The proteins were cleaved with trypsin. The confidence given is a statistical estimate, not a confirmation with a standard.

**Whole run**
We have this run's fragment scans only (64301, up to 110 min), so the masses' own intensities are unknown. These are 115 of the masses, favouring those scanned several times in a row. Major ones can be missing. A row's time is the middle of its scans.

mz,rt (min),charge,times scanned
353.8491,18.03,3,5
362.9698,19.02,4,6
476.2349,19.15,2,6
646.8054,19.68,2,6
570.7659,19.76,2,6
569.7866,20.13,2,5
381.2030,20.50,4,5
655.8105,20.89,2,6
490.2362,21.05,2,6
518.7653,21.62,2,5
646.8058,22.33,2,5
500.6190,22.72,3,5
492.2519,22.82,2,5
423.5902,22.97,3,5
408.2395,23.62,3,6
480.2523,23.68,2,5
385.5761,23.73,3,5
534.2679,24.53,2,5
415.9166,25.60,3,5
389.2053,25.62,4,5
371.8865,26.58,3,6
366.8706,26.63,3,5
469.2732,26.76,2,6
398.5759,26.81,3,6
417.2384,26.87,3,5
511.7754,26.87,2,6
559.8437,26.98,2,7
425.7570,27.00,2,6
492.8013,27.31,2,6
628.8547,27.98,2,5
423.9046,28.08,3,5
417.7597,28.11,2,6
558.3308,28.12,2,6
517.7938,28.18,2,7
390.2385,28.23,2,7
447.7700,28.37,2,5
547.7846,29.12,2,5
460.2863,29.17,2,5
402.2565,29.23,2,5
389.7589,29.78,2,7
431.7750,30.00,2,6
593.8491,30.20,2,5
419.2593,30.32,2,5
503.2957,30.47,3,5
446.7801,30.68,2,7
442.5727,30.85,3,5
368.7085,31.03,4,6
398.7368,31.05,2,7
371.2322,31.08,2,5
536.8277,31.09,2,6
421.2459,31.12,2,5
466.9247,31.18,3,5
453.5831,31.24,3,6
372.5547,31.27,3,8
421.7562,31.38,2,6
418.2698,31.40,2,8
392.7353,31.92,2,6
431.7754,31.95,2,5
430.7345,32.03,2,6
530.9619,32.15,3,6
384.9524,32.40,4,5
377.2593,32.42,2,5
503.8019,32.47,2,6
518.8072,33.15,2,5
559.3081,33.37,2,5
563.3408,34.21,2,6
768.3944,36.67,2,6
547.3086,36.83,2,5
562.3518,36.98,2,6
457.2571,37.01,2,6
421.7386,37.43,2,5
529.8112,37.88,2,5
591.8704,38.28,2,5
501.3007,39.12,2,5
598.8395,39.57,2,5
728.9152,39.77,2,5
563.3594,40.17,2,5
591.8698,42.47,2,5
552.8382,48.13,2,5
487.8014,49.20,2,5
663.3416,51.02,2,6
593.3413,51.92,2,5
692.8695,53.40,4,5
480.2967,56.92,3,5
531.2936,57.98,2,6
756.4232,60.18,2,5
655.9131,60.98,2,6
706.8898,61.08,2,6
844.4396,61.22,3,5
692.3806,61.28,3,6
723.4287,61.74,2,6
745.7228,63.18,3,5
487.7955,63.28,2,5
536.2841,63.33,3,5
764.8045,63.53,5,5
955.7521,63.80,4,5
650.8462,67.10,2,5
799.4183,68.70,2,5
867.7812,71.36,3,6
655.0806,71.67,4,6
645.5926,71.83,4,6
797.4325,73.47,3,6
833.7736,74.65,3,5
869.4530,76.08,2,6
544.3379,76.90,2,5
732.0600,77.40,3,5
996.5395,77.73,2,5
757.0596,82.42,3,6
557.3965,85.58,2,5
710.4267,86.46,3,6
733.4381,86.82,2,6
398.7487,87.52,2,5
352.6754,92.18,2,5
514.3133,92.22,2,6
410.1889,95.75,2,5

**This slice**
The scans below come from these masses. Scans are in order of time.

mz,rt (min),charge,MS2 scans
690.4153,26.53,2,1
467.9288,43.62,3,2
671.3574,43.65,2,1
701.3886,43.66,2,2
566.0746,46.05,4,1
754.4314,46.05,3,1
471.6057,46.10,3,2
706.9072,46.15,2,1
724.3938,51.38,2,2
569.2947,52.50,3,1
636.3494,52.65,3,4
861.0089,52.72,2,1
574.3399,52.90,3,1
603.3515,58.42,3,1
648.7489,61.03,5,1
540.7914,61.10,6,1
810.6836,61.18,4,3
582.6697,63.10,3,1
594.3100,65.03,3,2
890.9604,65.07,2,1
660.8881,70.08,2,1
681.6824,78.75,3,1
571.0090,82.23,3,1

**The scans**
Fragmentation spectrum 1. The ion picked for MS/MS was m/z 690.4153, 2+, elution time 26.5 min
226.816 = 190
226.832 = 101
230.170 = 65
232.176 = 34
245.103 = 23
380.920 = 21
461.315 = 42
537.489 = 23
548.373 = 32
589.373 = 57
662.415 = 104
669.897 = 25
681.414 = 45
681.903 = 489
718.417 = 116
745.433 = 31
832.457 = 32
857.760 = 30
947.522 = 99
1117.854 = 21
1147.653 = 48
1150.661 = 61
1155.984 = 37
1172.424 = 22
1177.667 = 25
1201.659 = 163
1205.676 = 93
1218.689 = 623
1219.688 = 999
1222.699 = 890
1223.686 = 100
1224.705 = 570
What each peak is:
m/z 681.903: parent-NH3²⁺
m/z 718.417: b3
m/z 662.415: y4
m/z 589.373: b2
m/z 681.414: parent-H2O²⁺
m/z 461.315: b1
m/z 548.373: y2
m/z 832.457: b5
ID: [TMTpro]-RQEGGPK[TMTpro] - 90%

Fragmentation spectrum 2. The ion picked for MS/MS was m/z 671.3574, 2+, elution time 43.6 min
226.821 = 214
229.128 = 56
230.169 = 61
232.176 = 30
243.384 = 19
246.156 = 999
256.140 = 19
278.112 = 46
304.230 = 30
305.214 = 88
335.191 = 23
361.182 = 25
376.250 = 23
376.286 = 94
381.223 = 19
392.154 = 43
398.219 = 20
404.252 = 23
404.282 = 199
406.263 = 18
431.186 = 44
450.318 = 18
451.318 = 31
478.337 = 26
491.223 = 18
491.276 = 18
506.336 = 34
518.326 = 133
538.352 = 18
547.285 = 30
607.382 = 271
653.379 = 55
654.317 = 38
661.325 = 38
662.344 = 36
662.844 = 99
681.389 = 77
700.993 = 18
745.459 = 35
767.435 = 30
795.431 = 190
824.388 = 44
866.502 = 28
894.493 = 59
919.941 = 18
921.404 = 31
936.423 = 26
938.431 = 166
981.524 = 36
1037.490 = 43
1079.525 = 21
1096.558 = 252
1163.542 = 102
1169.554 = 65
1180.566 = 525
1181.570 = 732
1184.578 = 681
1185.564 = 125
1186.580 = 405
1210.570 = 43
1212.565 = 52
What each peak is:
m/z 246.156: y2
m/z 1096.558: b7
m/z 404.282: b1
m/z 795.431: b4
m/z 938.431: y8
m/z 518.326: b2
m/z 662.844: parent-NH3²⁺
m/z 376.286: a1
m/z 305.214: cleaved tag
m/z 681.389: b3
m/z 894.493: b5
m/z 229.128: y2-NH3
m/z 431.186: y4-NH3
m/z 824.388: y7
m/z 392.154: int. NYN
m/z 661.325: y6
m/z 981.524: b6
m/z 921.404: y8-NH3
m/z 767.435: a4
m/z 547.285: y5
m/z 866.502: a5
m/z 361.182: y3
m/z 1079.525: b7-NH3
m/z 491.223: int. NYNV
ID: [TMTpro]-VNYNVSN[Deamidated]AR - 99%

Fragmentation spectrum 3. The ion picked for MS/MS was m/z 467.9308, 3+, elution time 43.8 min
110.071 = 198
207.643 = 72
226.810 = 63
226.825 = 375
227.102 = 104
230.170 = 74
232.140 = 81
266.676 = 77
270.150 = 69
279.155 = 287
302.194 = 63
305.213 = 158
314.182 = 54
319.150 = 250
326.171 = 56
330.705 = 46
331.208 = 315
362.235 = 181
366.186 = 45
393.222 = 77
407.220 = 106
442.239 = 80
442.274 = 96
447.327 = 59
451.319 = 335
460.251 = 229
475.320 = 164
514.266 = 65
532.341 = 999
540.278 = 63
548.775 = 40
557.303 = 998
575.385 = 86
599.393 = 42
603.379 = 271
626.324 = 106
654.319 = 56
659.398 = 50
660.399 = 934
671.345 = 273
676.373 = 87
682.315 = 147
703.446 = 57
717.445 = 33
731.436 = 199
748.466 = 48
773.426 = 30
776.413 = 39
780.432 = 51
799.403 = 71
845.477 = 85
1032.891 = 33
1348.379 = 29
What each peak is:
m/z 532.341: b3
m/z 557.303: y5
m/z 660.399: b5
m/z 331.208: y3
m/z 279.155: y5²⁺
m/z 671.345: y6
m/z 603.379: b4
m/z 460.251: y4
m/z 731.436: b6
m/z 362.235: b1
m/z 475.320: b2
m/z 305.213: cleaved tag
m/z 227.102: int. PE
m/z 575.385: a4
m/z 845.477: b7
m/z 232.140: y2
m/z 442.239: y4-H2O
m/z 799.403: y8
m/z 270.150: y5-H2O²⁺
m/z 540.278: y5-NH3
m/z 447.327: a2
m/z 703.446: a6
m/z 654.319: y6-NH3
m/z 326.171: int. PEV
m/z 314.182: y3-NH3
ID: [TMTpro]-GLGAGANPEVGR - 99%

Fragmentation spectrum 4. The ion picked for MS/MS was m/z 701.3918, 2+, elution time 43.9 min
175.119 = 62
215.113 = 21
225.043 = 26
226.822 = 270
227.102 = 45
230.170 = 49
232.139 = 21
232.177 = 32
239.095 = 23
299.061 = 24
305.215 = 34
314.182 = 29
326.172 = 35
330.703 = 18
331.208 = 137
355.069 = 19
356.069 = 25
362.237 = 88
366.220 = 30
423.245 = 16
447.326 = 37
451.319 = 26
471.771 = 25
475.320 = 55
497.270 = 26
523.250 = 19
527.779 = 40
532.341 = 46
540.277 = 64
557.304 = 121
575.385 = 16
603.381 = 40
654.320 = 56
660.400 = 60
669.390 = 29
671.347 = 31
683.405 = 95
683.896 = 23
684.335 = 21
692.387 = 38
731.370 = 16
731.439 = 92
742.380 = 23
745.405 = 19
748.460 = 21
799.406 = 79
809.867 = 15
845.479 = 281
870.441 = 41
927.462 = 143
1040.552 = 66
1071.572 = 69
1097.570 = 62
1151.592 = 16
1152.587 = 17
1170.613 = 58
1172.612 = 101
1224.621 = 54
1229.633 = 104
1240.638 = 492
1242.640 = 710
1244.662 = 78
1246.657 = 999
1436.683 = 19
The same neutral mass as scan 3, in a different charge state and at about the same time. Shared peaks include scan 3's b5, b6, b7, y2, y3, y5, y6 and y8.
What each peak is:
m/z 845.479: b7
m/z 927.462: y10
m/z 331.208: y3
m/z 557.304: y5
m/z 731.439: b6
m/z 362.237: b1
m/z 799.406: y8
m/z 1071.572: b9
m/z 1040.552: y11
m/z 540.277: y5-NH3
m/z 175.119: y1
m/z 660.400: b5
m/z 654.320: y6-NH3
m/z 475.320: b2
m/z 532.341: b3
m/z 870.441: y9
m/z 603.381: b4
m/z 692.387: parent-H2O²⁺
m/z 447.326: a2
m/z 326.172: int. PEV
m/z 305.215: cleaved tag
m/z 671.347: y6
m/z 314.182: y3-NH3
m/z 742.380: y7
m/z 232.139: y2
m/z 215.113: y2-NH3
m/z 575.385: a4
ID: [TMTpro]-GLGAGANPEVGR - 99%

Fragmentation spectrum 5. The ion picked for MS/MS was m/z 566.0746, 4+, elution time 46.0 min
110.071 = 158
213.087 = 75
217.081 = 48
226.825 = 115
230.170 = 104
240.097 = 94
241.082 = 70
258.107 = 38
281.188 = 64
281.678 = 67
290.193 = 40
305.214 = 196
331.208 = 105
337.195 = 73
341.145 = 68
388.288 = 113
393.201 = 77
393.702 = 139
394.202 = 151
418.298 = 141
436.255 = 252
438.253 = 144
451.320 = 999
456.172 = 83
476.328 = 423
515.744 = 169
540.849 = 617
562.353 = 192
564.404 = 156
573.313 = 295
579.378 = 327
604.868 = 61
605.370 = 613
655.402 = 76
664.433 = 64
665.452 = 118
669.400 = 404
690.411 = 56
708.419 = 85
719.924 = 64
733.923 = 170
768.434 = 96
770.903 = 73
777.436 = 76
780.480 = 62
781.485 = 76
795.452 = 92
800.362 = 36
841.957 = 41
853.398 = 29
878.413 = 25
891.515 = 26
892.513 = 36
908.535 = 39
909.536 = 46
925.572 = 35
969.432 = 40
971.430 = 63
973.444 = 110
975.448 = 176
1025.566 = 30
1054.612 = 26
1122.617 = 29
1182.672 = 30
What each peak is:
m/z 451.320: y1
m/z 540.849: b4²⁺
m/z 605.370: b5²⁺
m/z 476.328: b3²⁺
m/z 669.400: b6²⁺
m/z 579.378: y2
m/z 305.214: cleaved tag
m/z 562.353: y2-NH3
m/z 733.923: b7²⁺
m/z 418.298: b1
m/z 768.434: b8-H2O²⁺
m/z 240.097: int. EQ-H2O
m/z 795.452: y4
m/z 708.419: y3
m/z 777.436: b8²⁺
m/z 281.678: y2-NH3²⁺
m/z 690.411: y3-H2O
m/z 217.081: int. ES
m/z 841.957: b9²⁺
m/z 290.193: y2²⁺
m/z 258.107: int. EQ
ID: [TMTpro]-LTK[TMTpro]EEQESEQK[TMTpro] - 99%

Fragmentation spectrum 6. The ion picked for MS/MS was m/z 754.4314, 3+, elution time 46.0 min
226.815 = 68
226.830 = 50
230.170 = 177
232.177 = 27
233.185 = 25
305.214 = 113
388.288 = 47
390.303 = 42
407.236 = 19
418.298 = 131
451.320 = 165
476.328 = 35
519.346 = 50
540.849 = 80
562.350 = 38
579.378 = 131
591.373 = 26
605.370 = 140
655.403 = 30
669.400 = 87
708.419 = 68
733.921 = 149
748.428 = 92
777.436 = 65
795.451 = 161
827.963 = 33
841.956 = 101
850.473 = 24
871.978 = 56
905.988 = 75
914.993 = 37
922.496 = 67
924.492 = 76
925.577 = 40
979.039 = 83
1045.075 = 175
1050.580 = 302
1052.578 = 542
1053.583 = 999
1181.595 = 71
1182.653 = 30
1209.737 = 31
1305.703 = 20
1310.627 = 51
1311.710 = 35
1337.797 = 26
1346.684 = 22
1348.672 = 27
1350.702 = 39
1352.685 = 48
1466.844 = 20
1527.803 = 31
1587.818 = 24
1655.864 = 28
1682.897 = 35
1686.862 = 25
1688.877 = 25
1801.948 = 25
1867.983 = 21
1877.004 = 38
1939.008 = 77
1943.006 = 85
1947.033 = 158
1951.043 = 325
The same neutral mass as scan 5, in a different charge state and at about the same time. The peaks in common include that scan's b6²⁺, b7²⁺, b8²⁺, b9²⁺, y1, y2, y3 and y4.
What each peak is:
m/z 451.320: y1
m/z 795.451: y4
m/z 733.921: b7²⁺
m/z 605.370: b5²⁺
m/z 579.378: y2
m/z 418.298: b1
m/z 305.214: cleaved tag
m/z 841.956: b9²⁺
m/z 748.428: parent-H2O³⁺
m/z 669.400: b6²⁺
m/z 540.849: b4²⁺
m/z 924.492: y5
m/z 905.988: b10²⁺
m/z 1181.595: y7
m/z 708.419: y3
m/z 922.496: y10²⁺
m/z 777.436: b8²⁺
m/z 871.978: y9²⁺
m/z 1310.627: y8
m/z 519.346: b2
m/z 390.303: a1
m/z 562.350: y2-NH3
m/z 476.328: b3²⁺
m/z 1682.897: b9
m/z 1209.737: b5
m/z 1337.797: b6
m/z 1466.844: b7
ID: [TMTpro]-LTK[TMTpro]EEQESEQK[TMTpro] - 99%

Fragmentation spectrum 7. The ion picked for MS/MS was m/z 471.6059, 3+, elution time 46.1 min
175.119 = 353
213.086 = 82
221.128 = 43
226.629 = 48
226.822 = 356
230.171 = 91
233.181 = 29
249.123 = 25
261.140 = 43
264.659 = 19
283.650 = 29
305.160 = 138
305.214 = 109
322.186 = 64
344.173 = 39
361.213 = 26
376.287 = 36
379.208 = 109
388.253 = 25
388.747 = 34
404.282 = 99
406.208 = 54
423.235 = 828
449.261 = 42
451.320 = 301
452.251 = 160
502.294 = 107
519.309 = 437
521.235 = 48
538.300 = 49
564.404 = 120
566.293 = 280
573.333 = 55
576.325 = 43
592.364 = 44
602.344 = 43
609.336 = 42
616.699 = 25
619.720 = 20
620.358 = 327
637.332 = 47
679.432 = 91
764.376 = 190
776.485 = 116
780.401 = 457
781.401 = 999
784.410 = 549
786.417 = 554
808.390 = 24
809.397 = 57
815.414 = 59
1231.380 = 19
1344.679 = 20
What each peak is:
m/z 451.320: y1
m/z 566.293: b2
m/z 452.251: b1
m/z 564.404: y2
m/z 776.485: y4
m/z 305.214: cleaved tag
m/z 502.294: b2-CH4SO
m/z 679.432: y3
m/z 573.333: b3-CH4SO
m/z 538.300: a2
m/z 637.332: b3
m/z 609.336: a3
m/z 388.747: y4²⁺
ID: [TMTpro]-M[Oxidation]NAPDIK[TMTpro] - 99%

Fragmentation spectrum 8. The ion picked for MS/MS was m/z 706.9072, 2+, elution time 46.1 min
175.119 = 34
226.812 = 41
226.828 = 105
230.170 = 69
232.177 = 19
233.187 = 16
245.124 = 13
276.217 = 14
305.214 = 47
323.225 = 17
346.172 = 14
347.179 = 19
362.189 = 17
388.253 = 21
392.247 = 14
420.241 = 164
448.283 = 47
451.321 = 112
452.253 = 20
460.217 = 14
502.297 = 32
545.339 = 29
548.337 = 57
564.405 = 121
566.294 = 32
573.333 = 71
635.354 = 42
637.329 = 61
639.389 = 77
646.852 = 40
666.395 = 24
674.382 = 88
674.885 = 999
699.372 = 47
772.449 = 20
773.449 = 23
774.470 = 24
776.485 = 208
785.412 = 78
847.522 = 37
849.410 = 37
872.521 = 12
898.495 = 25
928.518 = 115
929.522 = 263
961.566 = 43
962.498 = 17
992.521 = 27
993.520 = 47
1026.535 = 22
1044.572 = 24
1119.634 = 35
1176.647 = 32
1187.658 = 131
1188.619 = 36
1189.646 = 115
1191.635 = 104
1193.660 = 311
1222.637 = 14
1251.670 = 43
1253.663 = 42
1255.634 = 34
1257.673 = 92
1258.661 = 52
Same neutral mass as scan 7, at another charge and at about the same time. The peaks in common include scan 7's b1, b2, b3, y1, y2 and y4.
What each peak is:
m/z 776.485: y4
m/z 564.405: y2
m/z 451.321: y1
m/z 785.412: b5-CH4SO
m/z 573.333: b3-CH4SO
m/z 637.329: b3
m/z 305.214: cleaved tag
m/z 961.566: y6
m/z 847.522: y5
m/z 849.410: b5
m/z 566.294: b2
m/z 502.297: b2-CH4SO
m/z 898.495: b6-CH4SO
m/z 452.253: b1
m/z 962.498: b6
ID: [TMTpro]-M[Oxidation]NAPDIK[TMTpro] - 90%

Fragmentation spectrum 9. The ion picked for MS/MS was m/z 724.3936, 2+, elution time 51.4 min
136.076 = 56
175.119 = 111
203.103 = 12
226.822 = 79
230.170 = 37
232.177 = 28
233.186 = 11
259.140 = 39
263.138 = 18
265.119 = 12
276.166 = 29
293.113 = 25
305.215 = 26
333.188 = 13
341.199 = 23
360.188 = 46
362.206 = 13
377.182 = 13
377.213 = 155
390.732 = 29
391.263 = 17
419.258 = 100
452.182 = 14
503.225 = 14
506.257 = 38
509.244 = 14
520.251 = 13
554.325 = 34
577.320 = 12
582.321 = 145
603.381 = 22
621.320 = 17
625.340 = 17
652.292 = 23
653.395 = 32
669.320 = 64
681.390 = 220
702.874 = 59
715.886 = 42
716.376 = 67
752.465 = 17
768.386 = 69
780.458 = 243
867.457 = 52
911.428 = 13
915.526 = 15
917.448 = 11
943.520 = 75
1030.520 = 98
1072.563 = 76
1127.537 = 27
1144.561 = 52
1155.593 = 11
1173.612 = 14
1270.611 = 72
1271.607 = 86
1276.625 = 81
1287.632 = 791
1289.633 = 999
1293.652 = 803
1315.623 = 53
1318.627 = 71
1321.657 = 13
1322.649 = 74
What each peak is:
m/z 780.458: b4
m/z 681.390: b3
m/z 377.213: y3
m/z 582.321: b2
m/z 175.119: y1
m/z 419.258: b1
m/z 943.520: b5
m/z 136.076: Y immonium
m/z 360.188: y3-NH3
m/z 715.886: parent-NH3²⁺
m/z 259.140: y2-NH3
m/z 554.325: a2
m/z 653.395: a3
m/z 276.166: y2
m/z 305.215: cleaved tag
m/z 752.465: a4
m/z 391.263: a1
m/z 915.526: a5
m/z 362.206: int. YVV
m/z 1155.593: b7-NH3
ID: [TMTpro]-NYVVYQTTR - 95%

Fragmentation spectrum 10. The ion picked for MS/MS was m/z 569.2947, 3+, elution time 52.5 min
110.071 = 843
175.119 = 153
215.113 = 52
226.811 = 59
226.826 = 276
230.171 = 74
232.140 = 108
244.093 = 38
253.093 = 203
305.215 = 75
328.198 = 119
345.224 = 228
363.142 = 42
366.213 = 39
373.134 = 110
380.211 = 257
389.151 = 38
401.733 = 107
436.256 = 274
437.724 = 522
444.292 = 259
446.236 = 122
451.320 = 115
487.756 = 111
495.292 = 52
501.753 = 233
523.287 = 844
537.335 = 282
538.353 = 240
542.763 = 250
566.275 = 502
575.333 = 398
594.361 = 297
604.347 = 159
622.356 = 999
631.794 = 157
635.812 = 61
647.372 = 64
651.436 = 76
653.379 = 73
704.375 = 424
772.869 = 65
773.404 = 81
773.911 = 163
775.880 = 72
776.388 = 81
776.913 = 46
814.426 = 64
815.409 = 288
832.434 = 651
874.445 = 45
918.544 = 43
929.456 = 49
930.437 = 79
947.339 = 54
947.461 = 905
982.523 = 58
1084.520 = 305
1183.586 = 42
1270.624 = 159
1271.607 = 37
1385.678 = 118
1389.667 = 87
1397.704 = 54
What each peak is:
m/z 622.356: b3
m/z 947.461: y8
m/z 523.287: b2
m/z 110.071: H immonium
m/z 832.434: y7
m/z 437.724: b5²⁺
m/z 566.275: b7²⁺
m/z 704.375: y6
m/z 575.333: y5
m/z 1084.520: y9
m/z 594.361: a3
m/z 815.409: y7-NH3
m/z 436.256: b1
m/z 444.292: y4
m/z 380.211: b4²⁺
m/z 542.763: y9²⁺
m/z 501.753: b6²⁺
m/z 345.224: y3
m/z 253.093: int. HD
m/z 604.347: b3-H2O
m/z 1270.624: y11
m/z 631.794: b8²⁺
m/z 175.119: y1
m/z 328.198: y3-NH3
m/z 373.134: int. DQE
m/z 232.140: y2
m/z 930.437: y8-NH3
m/z 305.215: cleaved tag
m/z 814.426: y7-H2O
m/z 635.812: y11²⁺
m/z 215.113: y2-NH3
m/z 495.292: a2
m/z 929.456: y8-H2O
m/z 874.445: b5
m/z 1183.586: y10
m/z 389.151: int. QEM
m/z 244.093: int. DQ
ID: [TMTpro]-MSVHDQEMVIGR - 99%

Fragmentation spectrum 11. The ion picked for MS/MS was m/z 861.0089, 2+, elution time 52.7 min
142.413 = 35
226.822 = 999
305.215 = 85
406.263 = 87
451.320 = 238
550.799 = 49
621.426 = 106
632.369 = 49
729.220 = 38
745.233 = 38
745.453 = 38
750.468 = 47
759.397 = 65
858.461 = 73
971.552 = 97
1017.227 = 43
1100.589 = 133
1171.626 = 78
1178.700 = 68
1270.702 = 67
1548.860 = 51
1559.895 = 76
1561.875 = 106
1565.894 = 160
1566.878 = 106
What each peak is:
m/z 451.320: y1
m/z 1100.589: b7
m/z 621.426: y3
m/z 971.552: b6
m/z 406.263: b1
m/z 305.215: cleaved tag
m/z 1171.626: b8
m/z 858.461: b5
m/z 1178.700: y8
m/z 1270.702: b9
m/z 759.397: b4
m/z 550.799: b7²⁺
m/z 750.468: y4
ID: [TMTpro]-THSEVLEAVK[TMTpro] - 99%

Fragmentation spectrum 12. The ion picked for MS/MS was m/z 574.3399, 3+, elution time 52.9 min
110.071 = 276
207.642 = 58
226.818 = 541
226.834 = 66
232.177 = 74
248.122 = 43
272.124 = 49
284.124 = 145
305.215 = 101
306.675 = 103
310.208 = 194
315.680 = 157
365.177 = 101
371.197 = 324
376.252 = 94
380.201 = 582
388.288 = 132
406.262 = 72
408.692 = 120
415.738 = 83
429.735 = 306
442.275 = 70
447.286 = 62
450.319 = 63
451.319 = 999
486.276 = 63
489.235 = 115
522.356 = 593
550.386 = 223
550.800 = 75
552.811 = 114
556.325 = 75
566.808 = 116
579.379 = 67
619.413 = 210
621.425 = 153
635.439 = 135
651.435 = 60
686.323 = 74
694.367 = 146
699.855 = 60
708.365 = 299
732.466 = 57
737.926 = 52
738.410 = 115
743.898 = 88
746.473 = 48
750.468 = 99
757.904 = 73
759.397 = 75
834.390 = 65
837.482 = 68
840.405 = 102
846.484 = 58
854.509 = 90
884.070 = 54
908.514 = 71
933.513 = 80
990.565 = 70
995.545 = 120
Same neutral mass as scan 11, at another charge and at about the same time. The peaks in common include scan 11's b1, b4, b7²⁺, y1, y3 and y4.
What each peak is:
m/z 451.319: y1
m/z 380.201: b4²⁺
m/z 371.197: b4-H2O²⁺
m/z 429.735: b5²⁺
m/z 110.071: H immonium
m/z 550.386: y2
m/z 315.680: b3²⁺
m/z 621.425: y3
m/z 306.675: b3-H2O²⁺
m/z 305.215: cleaved tag
m/z 750.468: y4
m/z 759.397: b4
m/z 550.800: b7²⁺
m/z 406.262: b1
m/z 486.276: b6²⁺
ID: [TMTpro]-THSEVLEAVK[TMTpro] - 99%

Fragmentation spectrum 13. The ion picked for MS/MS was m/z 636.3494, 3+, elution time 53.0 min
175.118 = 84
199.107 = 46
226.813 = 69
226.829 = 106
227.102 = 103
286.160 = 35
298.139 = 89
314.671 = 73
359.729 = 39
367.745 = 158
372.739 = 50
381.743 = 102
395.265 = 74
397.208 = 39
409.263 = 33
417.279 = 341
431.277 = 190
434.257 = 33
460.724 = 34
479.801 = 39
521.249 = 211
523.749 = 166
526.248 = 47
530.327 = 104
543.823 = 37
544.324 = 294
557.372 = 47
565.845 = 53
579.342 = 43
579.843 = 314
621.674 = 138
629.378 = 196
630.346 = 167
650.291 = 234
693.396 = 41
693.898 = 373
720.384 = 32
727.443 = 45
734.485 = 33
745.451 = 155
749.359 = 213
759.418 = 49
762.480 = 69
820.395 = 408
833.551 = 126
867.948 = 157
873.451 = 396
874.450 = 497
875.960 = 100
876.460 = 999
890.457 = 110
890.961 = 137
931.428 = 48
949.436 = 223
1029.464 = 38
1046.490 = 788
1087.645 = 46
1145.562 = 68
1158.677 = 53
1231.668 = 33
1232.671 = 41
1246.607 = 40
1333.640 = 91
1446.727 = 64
What each peak is:
m/z 1046.490: y9
m/z 820.395: y7
m/z 693.898: b10²⁺
m/z 579.843: b8²⁺
m/z 544.324: b7²⁺
m/z 650.291: y5
m/z 949.436: y8
m/z 749.359: y6
m/z 521.249: y4
m/z 629.378: b9²⁺
m/z 431.277: b5²⁺
m/z 630.346: parent-H2O³⁺
m/z 523.749: y9²⁺
m/z 745.451: b4-NH3
m/z 227.102: int. PE
m/z 381.743: b4²⁺
m/z 1333.640: y12
m/z 298.139: int. PEA
m/z 175.118: y1
m/z 762.480: b4
m/z 1145.562: y10
m/z 1446.727: y13
m/z 1158.677: b8
m/z 372.739: b4-H2O²⁺
m/z 759.418: b11²⁺
m/z 931.428: y8-H2O
m/z 557.372: b2-NH3
m/z 526.248: int. PEAVE
m/z 199.107: int. PE-CO
m/z 1087.645: b7
m/z 1246.607: y11
m/z 479.801: b6²⁺
m/z 397.208: int. VPEA
m/z 1029.464: y9-NH3
m/z 734.485: a4
ID: [TMTpro]-RISTVPEAVEMQSR - 99%

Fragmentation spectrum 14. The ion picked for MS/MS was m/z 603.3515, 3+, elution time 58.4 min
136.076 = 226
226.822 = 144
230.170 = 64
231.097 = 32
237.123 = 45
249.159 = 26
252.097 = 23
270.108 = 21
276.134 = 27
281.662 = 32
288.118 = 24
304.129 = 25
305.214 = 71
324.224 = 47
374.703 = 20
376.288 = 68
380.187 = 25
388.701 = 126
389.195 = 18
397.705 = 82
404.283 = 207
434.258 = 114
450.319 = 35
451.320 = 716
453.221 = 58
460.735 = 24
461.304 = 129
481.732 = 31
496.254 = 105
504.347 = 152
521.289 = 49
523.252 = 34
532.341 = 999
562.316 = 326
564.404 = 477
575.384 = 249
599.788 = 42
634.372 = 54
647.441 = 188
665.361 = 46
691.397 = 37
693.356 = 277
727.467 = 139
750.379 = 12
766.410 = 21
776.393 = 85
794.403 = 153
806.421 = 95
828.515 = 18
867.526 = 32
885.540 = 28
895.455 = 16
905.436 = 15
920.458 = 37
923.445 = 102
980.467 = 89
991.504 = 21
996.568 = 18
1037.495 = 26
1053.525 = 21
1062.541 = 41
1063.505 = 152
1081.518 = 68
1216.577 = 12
What each peak is:
m/z 451.320: y1
m/z 647.441: y3
m/z 806.421: b5
m/z 305.214: cleaved tag
m/z 634.372: b3
m/z 521.289: b2
m/z 324.224: y3²⁺
m/z 1062.541: b8
m/z 691.397: b4
m/z 920.458: b6
m/z 991.504: b7
ID: [TMTpro]-TDLGDNAAVPVK[TMTpro] - 99%

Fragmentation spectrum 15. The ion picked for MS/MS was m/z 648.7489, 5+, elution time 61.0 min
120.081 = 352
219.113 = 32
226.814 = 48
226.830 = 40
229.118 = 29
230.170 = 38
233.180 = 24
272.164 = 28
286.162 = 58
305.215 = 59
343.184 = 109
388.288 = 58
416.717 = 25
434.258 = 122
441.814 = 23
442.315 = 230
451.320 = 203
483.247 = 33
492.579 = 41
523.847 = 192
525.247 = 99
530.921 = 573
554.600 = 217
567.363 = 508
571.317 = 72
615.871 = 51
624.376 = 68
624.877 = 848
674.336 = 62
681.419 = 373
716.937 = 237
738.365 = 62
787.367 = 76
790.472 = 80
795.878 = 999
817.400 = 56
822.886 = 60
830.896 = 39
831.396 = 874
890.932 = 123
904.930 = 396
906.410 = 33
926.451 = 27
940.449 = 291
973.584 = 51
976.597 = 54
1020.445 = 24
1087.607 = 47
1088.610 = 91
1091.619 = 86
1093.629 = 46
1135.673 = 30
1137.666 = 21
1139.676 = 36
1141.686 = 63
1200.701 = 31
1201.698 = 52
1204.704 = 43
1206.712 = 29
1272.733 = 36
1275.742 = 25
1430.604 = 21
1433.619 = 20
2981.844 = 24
What each peak is:
m/z 624.877: y5²⁺
m/z 567.363: y4²⁺
m/z 681.419: y6²⁺
m/z 120.081: F immonium
m/z 716.937: y7²⁺
m/z 442.315: y2²⁺
m/z 451.320: y1
m/z 523.847: y3²⁺
m/z 434.258: b1
m/z 343.184: b3²⁺
m/z 790.472: y8²⁺
m/z 571.317: b2
m/z 305.215: cleaved tag
m/z 286.162: b2²⁺
m/z 615.871: y5-H2O²⁺
m/z 416.717: b4²⁺
ID: [TMTpro]-EHNFTREQQDAFAIDSYK[TMTpro]K[TMTpro] - 99%

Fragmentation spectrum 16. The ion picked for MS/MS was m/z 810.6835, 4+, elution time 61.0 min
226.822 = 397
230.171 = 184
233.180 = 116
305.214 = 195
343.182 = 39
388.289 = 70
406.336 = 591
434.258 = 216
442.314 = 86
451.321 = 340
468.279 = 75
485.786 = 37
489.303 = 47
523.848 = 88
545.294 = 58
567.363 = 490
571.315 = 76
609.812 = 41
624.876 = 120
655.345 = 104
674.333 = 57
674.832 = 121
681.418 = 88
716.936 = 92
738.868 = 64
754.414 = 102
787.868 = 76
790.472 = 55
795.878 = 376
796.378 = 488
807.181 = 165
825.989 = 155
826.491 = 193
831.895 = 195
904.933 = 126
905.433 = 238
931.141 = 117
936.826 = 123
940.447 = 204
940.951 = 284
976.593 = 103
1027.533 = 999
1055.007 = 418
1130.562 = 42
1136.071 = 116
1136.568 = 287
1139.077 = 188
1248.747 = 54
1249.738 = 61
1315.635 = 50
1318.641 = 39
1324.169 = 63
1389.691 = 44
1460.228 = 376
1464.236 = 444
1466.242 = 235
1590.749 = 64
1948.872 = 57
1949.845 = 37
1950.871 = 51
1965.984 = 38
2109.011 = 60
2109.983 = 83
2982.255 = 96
Same neutral mass as scan 15, at another charge and at about the same time. Recurring here: scan 15's y1, y2²⁺, y3²⁺, y4²⁺, y5²⁺, y6²⁺, y7²⁺ and y8²⁺.
What each peak is:
m/z 567.363: y4²⁺
m/z 451.321: y1
m/z 434.258: b1
m/z 305.214: cleaved tag
m/z 826.491: y9²⁺ iso1
m/z 825.989: y9²⁺
m/z 624.876: y5²⁺
m/z 716.936: y7²⁺
m/z 681.418: y6²⁺
m/z 523.848: y3²⁺
m/z 442.314: y2²⁺
m/z 571.315: b2
m/z 545.294: b6²⁺
m/z 790.472: y8²⁺
m/z 1248.747: y5
m/z 609.812: b7²⁺
m/z 343.182: b3²⁺
ID: [TMTpro]-EHNFTREQQDAFAIDSYK[TMTpro]K[TMTpro] - 99%

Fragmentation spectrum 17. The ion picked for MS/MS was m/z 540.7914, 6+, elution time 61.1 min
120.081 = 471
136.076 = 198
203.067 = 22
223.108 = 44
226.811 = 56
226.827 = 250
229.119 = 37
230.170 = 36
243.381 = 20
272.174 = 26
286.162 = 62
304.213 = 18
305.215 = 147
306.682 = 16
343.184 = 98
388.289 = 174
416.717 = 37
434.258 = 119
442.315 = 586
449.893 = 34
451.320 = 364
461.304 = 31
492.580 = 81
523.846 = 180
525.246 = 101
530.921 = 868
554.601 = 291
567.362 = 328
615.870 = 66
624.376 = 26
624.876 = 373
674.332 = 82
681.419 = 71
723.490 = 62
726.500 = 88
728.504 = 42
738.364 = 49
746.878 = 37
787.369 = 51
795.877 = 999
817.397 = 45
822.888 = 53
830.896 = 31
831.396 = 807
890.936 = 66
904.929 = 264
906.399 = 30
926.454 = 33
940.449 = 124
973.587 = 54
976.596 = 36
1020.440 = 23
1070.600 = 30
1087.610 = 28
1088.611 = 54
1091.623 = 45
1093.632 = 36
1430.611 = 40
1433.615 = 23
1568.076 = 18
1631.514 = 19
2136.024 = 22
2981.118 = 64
Same neutral mass as scan 16, in a different charge state and at about the same time. The peaks in common include that scan's b1, b3²⁺, y1, y2²⁺, y3²⁺, y4²⁺, y5²⁺ and y6²⁺.
What each peak is:
m/z 442.315: y2²⁺
m/z 120.081: F immonium
m/z 624.876: y5²⁺
m/z 451.320: y1
m/z 567.362: y4²⁺
m/z 136.076: Y immonium
m/z 523.846: y3²⁺
m/z 305.215: cleaved tag
m/z 434.258: b1
m/z 343.184: b3²⁺
m/z 681.419: y6²⁺
m/z 615.870: y5-H2O²⁺
m/z 286.162: b2²⁺
m/z 416.717: b4²⁺
ID: [TMTpro]-EHNFTREQQDAFAIDSYK[TMTpro]K[TMTpro] - 99%

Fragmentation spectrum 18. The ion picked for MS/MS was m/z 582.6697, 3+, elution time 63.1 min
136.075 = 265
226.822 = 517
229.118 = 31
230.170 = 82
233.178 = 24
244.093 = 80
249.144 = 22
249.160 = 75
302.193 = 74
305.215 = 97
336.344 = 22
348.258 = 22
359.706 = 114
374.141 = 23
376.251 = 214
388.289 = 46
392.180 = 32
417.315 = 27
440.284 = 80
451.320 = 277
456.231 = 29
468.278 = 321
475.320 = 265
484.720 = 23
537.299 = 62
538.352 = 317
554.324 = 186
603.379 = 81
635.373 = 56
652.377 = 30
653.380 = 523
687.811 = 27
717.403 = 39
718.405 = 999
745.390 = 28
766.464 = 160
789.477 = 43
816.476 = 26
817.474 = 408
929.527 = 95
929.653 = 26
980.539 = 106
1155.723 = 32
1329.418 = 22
What each peak is:
m/z 718.405: b4
m/z 653.380: y3
m/z 817.474: b5
m/z 538.352: y2
m/z 451.320: y1
m/z 136.075: Y immonium
m/z 475.320: b2
m/z 376.251: b1
m/z 766.464: y4
m/z 980.539: b6
m/z 305.215: cleaved tag
m/z 929.527: y5
m/z 603.379: b3
m/z 244.093: int. QD
m/z 635.373: y3-H2O
m/z 789.477: a5
m/z 392.180: int. YLD
m/z 229.118: int. LD
m/z 348.258: a1
ID: [TMTpro]-AVQDVYLDSK[TMTpro] - 99%

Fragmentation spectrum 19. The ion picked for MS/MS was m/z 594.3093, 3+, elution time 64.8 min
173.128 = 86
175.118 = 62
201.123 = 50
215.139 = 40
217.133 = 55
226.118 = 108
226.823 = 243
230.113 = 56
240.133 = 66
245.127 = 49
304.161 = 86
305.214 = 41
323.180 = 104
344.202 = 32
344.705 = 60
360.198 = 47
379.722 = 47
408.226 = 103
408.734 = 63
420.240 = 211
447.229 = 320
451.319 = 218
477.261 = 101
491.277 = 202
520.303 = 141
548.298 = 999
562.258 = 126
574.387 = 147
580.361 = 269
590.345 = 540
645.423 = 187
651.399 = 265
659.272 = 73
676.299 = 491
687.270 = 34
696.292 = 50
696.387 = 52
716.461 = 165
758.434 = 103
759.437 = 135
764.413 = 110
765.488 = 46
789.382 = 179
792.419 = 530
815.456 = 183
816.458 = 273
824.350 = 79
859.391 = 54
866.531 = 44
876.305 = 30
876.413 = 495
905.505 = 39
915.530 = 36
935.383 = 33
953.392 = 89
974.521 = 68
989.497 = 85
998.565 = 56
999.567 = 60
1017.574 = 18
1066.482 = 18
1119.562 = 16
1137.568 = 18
What each peak is:
m/z 548.298: b3
m/z 792.419: b5
m/z 876.413: y9
m/z 676.299: y7
m/z 447.229: y5
m/z 420.240: b1
m/z 789.382: y8
m/z 520.303: a3
m/z 562.258: y6
m/z 226.118: int. GAP
m/z 477.261: b2
m/z 173.128: int. IS-CO
m/z 989.497: y10
m/z 659.272: y7-NH3
m/z 974.521: b7-H2O
m/z 175.118: y1
m/z 217.133: int. PF-CO
m/z 859.391: y9-NH3
m/z 201.123: int. IS
m/z 245.127: int. PF
m/z 360.198: y4
m/z 305.214: cleaved tag
m/z 905.505: b6
ID: [TMTpro]-N[Deamidated]GAPFISINDSGGAR - 99%

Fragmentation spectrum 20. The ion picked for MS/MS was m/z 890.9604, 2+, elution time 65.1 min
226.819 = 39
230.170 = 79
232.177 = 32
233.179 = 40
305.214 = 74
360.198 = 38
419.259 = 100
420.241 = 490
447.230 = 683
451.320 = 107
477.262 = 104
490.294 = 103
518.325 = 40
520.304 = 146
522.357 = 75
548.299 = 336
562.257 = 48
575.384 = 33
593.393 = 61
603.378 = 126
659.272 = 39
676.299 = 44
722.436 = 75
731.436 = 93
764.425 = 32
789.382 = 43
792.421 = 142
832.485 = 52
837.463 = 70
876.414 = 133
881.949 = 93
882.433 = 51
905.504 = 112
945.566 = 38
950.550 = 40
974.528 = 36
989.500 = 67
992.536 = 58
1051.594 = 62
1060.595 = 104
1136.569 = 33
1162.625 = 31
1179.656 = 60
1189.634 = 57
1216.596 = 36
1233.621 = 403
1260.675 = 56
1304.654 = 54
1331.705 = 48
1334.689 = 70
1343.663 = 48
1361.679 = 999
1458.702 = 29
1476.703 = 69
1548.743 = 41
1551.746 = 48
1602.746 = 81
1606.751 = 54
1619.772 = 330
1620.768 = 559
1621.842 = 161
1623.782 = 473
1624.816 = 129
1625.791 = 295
Same neutral mass as scan 19, in a different charge state and at about the same time. Recurring here: scan 19's b6, y4, y5, y6, y7, y8, y9 and y10.
What each peak is:
m/z 1361.679: y14
m/z 447.230: y5
m/z 420.241: b1
m/z 1233.621: y12
m/z 548.299: b3
m/z 520.304: a3
m/z 792.421: b5
m/z 876.414: y9
m/z 905.504: b6
m/z 477.262: b2
m/z 881.949: parent-H2O²⁺
m/z 305.214: cleaved tag
m/z 1334.689: b10
m/z 989.500: y10
m/z 992.536: b7
m/z 1304.654: y13
m/z 1343.663: y14-H2O
m/z 562.257: y6
m/z 676.299: y7
m/z 789.382: y8
m/z 659.272: y7-NH3
m/z 360.198: y4
m/z 1216.596: y12-NH3
m/z 974.528: b7-H2O
m/z 1136.569: y11
m/z 764.425: a5
ID: [TMTpro]-N[Deamidated]GAPFISINDSGGAR - 99%

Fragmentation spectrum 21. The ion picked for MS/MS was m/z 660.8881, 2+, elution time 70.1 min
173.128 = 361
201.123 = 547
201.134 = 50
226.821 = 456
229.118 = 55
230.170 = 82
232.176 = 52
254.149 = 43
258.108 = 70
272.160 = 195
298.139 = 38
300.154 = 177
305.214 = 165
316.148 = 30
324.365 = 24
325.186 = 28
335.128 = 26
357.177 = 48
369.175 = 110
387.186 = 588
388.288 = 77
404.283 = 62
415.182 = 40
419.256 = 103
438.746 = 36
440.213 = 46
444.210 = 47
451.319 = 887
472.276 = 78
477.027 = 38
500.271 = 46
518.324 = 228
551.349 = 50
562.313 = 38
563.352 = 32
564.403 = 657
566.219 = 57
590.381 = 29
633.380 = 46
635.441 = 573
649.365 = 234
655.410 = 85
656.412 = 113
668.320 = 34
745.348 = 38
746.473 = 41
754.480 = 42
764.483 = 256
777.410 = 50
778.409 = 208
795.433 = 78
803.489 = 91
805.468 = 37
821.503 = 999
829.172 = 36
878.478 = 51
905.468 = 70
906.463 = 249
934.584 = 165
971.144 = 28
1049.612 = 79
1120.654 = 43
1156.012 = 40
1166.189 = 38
What each peak is:
m/z 821.503: y5
m/z 451.319: y1
m/z 564.403: y2
m/z 387.186: b4
m/z 635.441: y3
m/z 201.123: b2
m/z 173.128: a2
m/z 764.483: y4
m/z 272.160: b3
m/z 300.154: int. LAD
m/z 934.584: y6
m/z 305.214: cleaved tag
m/z 369.175: b4-H2O
m/z 803.489: y5-H2O
m/z 1049.612: y7
m/z 472.276: a5
m/z 258.108: int. GEA
m/z 229.118: int. DI
m/z 357.177: int. ADIG
m/z 500.271: b5
m/z 254.149: b3-H2O
m/z 1120.654: y8
m/z 746.473: y4-H2O
m/z 415.182: int. DIGE
m/z 668.320: b7-H2O
ID: SLADIGEALK[TMTpro] - 99%

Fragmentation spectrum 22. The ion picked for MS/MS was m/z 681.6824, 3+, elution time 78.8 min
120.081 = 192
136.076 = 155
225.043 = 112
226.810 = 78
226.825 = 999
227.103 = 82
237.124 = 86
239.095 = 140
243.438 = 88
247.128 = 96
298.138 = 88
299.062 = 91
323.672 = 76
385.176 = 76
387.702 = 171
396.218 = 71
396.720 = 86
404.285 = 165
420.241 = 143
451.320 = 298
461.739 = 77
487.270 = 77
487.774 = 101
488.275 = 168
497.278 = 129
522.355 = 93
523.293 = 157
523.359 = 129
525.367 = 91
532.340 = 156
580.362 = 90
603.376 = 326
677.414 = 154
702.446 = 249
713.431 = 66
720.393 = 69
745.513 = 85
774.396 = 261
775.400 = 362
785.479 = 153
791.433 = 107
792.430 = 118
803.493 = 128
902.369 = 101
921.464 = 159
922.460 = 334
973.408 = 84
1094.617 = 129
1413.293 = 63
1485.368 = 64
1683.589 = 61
What each peak is:
m/z 603.376: b3
m/z 702.446: b4
m/z 120.081: F immonium
m/z 404.285: b1
m/z 532.340: b2
m/z 136.076: Y immonium
m/z 785.479: b5-H2O
m/z 1094.617: b7
m/z 803.493: b5
m/z 247.128: y2
m/z 298.138: int. PEA
ID: [TMTpro]-VQAVTYQPEASGNFDL - 90%

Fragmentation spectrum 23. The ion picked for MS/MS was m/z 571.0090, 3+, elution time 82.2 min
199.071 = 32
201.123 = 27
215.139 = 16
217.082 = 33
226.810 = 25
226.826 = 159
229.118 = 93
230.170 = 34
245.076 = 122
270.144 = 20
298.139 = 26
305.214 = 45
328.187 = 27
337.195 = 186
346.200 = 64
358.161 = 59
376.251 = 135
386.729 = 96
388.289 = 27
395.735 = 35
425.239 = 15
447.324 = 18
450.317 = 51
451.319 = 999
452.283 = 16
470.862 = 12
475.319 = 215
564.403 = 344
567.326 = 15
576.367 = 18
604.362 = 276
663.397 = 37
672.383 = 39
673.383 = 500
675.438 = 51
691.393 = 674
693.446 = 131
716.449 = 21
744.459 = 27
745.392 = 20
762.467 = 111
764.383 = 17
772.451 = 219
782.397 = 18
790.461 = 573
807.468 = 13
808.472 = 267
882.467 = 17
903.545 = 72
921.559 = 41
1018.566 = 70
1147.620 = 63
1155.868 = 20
What each peak is:
m/z 451.319: y1
m/z 691.393: b4
m/z 790.461: b5
m/z 673.383: b4-H2O
m/z 564.403: y2
m/z 604.362: b3
m/z 808.472: y4
m/z 772.451: b5-H2O
m/z 475.319: b2
m/z 376.251: b1
m/z 693.446: y3
m/z 245.076: int. DE
m/z 762.467: a5
m/z 229.118: int. VE
m/z 903.545: b6
m/z 1018.566: b7
m/z 1147.620: b8
m/z 358.161: int. IDE
m/z 675.438: y3-H2O
m/z 305.214: cleaved tag
m/z 921.559: y5
m/z 663.397: a4
m/z 395.735: y4-H2O²⁺
m/z 217.082: int. ES
m/z 199.071: int. ES-H2O
m/z 328.187: int. VID
m/z 201.123: int. VE-CO
m/z 576.367: a3
m/z 447.324: a2
ID: [TMTpro]-AVESVIDEIK[TMTpro] - 99%

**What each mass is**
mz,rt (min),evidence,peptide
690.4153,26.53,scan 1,[TMTpro]-RQEGGPK[TMTpro]
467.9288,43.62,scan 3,[TMTpro]-GLGAGANPEVGR
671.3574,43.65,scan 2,[TMTpro]-VNYNVSN[Deamidated]AR
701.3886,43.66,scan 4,[TMTpro]-GLGAGANPEVGR
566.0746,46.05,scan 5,[TMTpro]-LTK[TMTpro]EEQESEQK[TMTpro]
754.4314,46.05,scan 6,[TMTpro]-LTK[TMTpro]EEQESEQK[TMTpro]
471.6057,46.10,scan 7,[TMTpro]-M[Oxidation]NAPDIK[TMTpro]
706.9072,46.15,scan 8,[TMTpro]-M[Oxidation]NAPDIK[TMTpro]
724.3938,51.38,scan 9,[TMTpro]-NYVVYQTTR
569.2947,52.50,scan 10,[TMTpro]-MSVHDQEMVIGR
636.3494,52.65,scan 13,[TMTpro]-RISTVPEAVEMQSR
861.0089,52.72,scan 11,[TMTpro]-THSEVLEAVK[TMTpro]
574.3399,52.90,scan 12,[TMTpro]-THSEVLEAVK[TMTpro]
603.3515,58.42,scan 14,[TMTpro]-TDLGDNAAVPVK[TMTpro]
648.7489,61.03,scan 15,[TMTpro]-EHNFTREQQDAFAIDSYK[TMTpro]K[TMTpro]
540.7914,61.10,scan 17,[TMTpro]-EHNFTREQQDAFAIDSYK[TMTpro]K[TMTpro]
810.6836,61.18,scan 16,[TMTpro]-EHNFTREQQDAFAIDSYK[TMTpro]K[TMTpro]
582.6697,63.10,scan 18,[TMTpro]-AVQDVYLDSK[TMTpro]
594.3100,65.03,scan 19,[TMTpro]-N[Deamidated]GAPFISINDSGGAR
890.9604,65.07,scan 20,[TMTpro]-N[Deamidated]GAPFISINDSGGAR
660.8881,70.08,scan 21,SLADIGEALK[TMTpro]
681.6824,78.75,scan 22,[TMTpro]-VQAVTYQPEASGNFDL
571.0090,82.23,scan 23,[TMTpro]-AVESVIDEIK[TMTpro]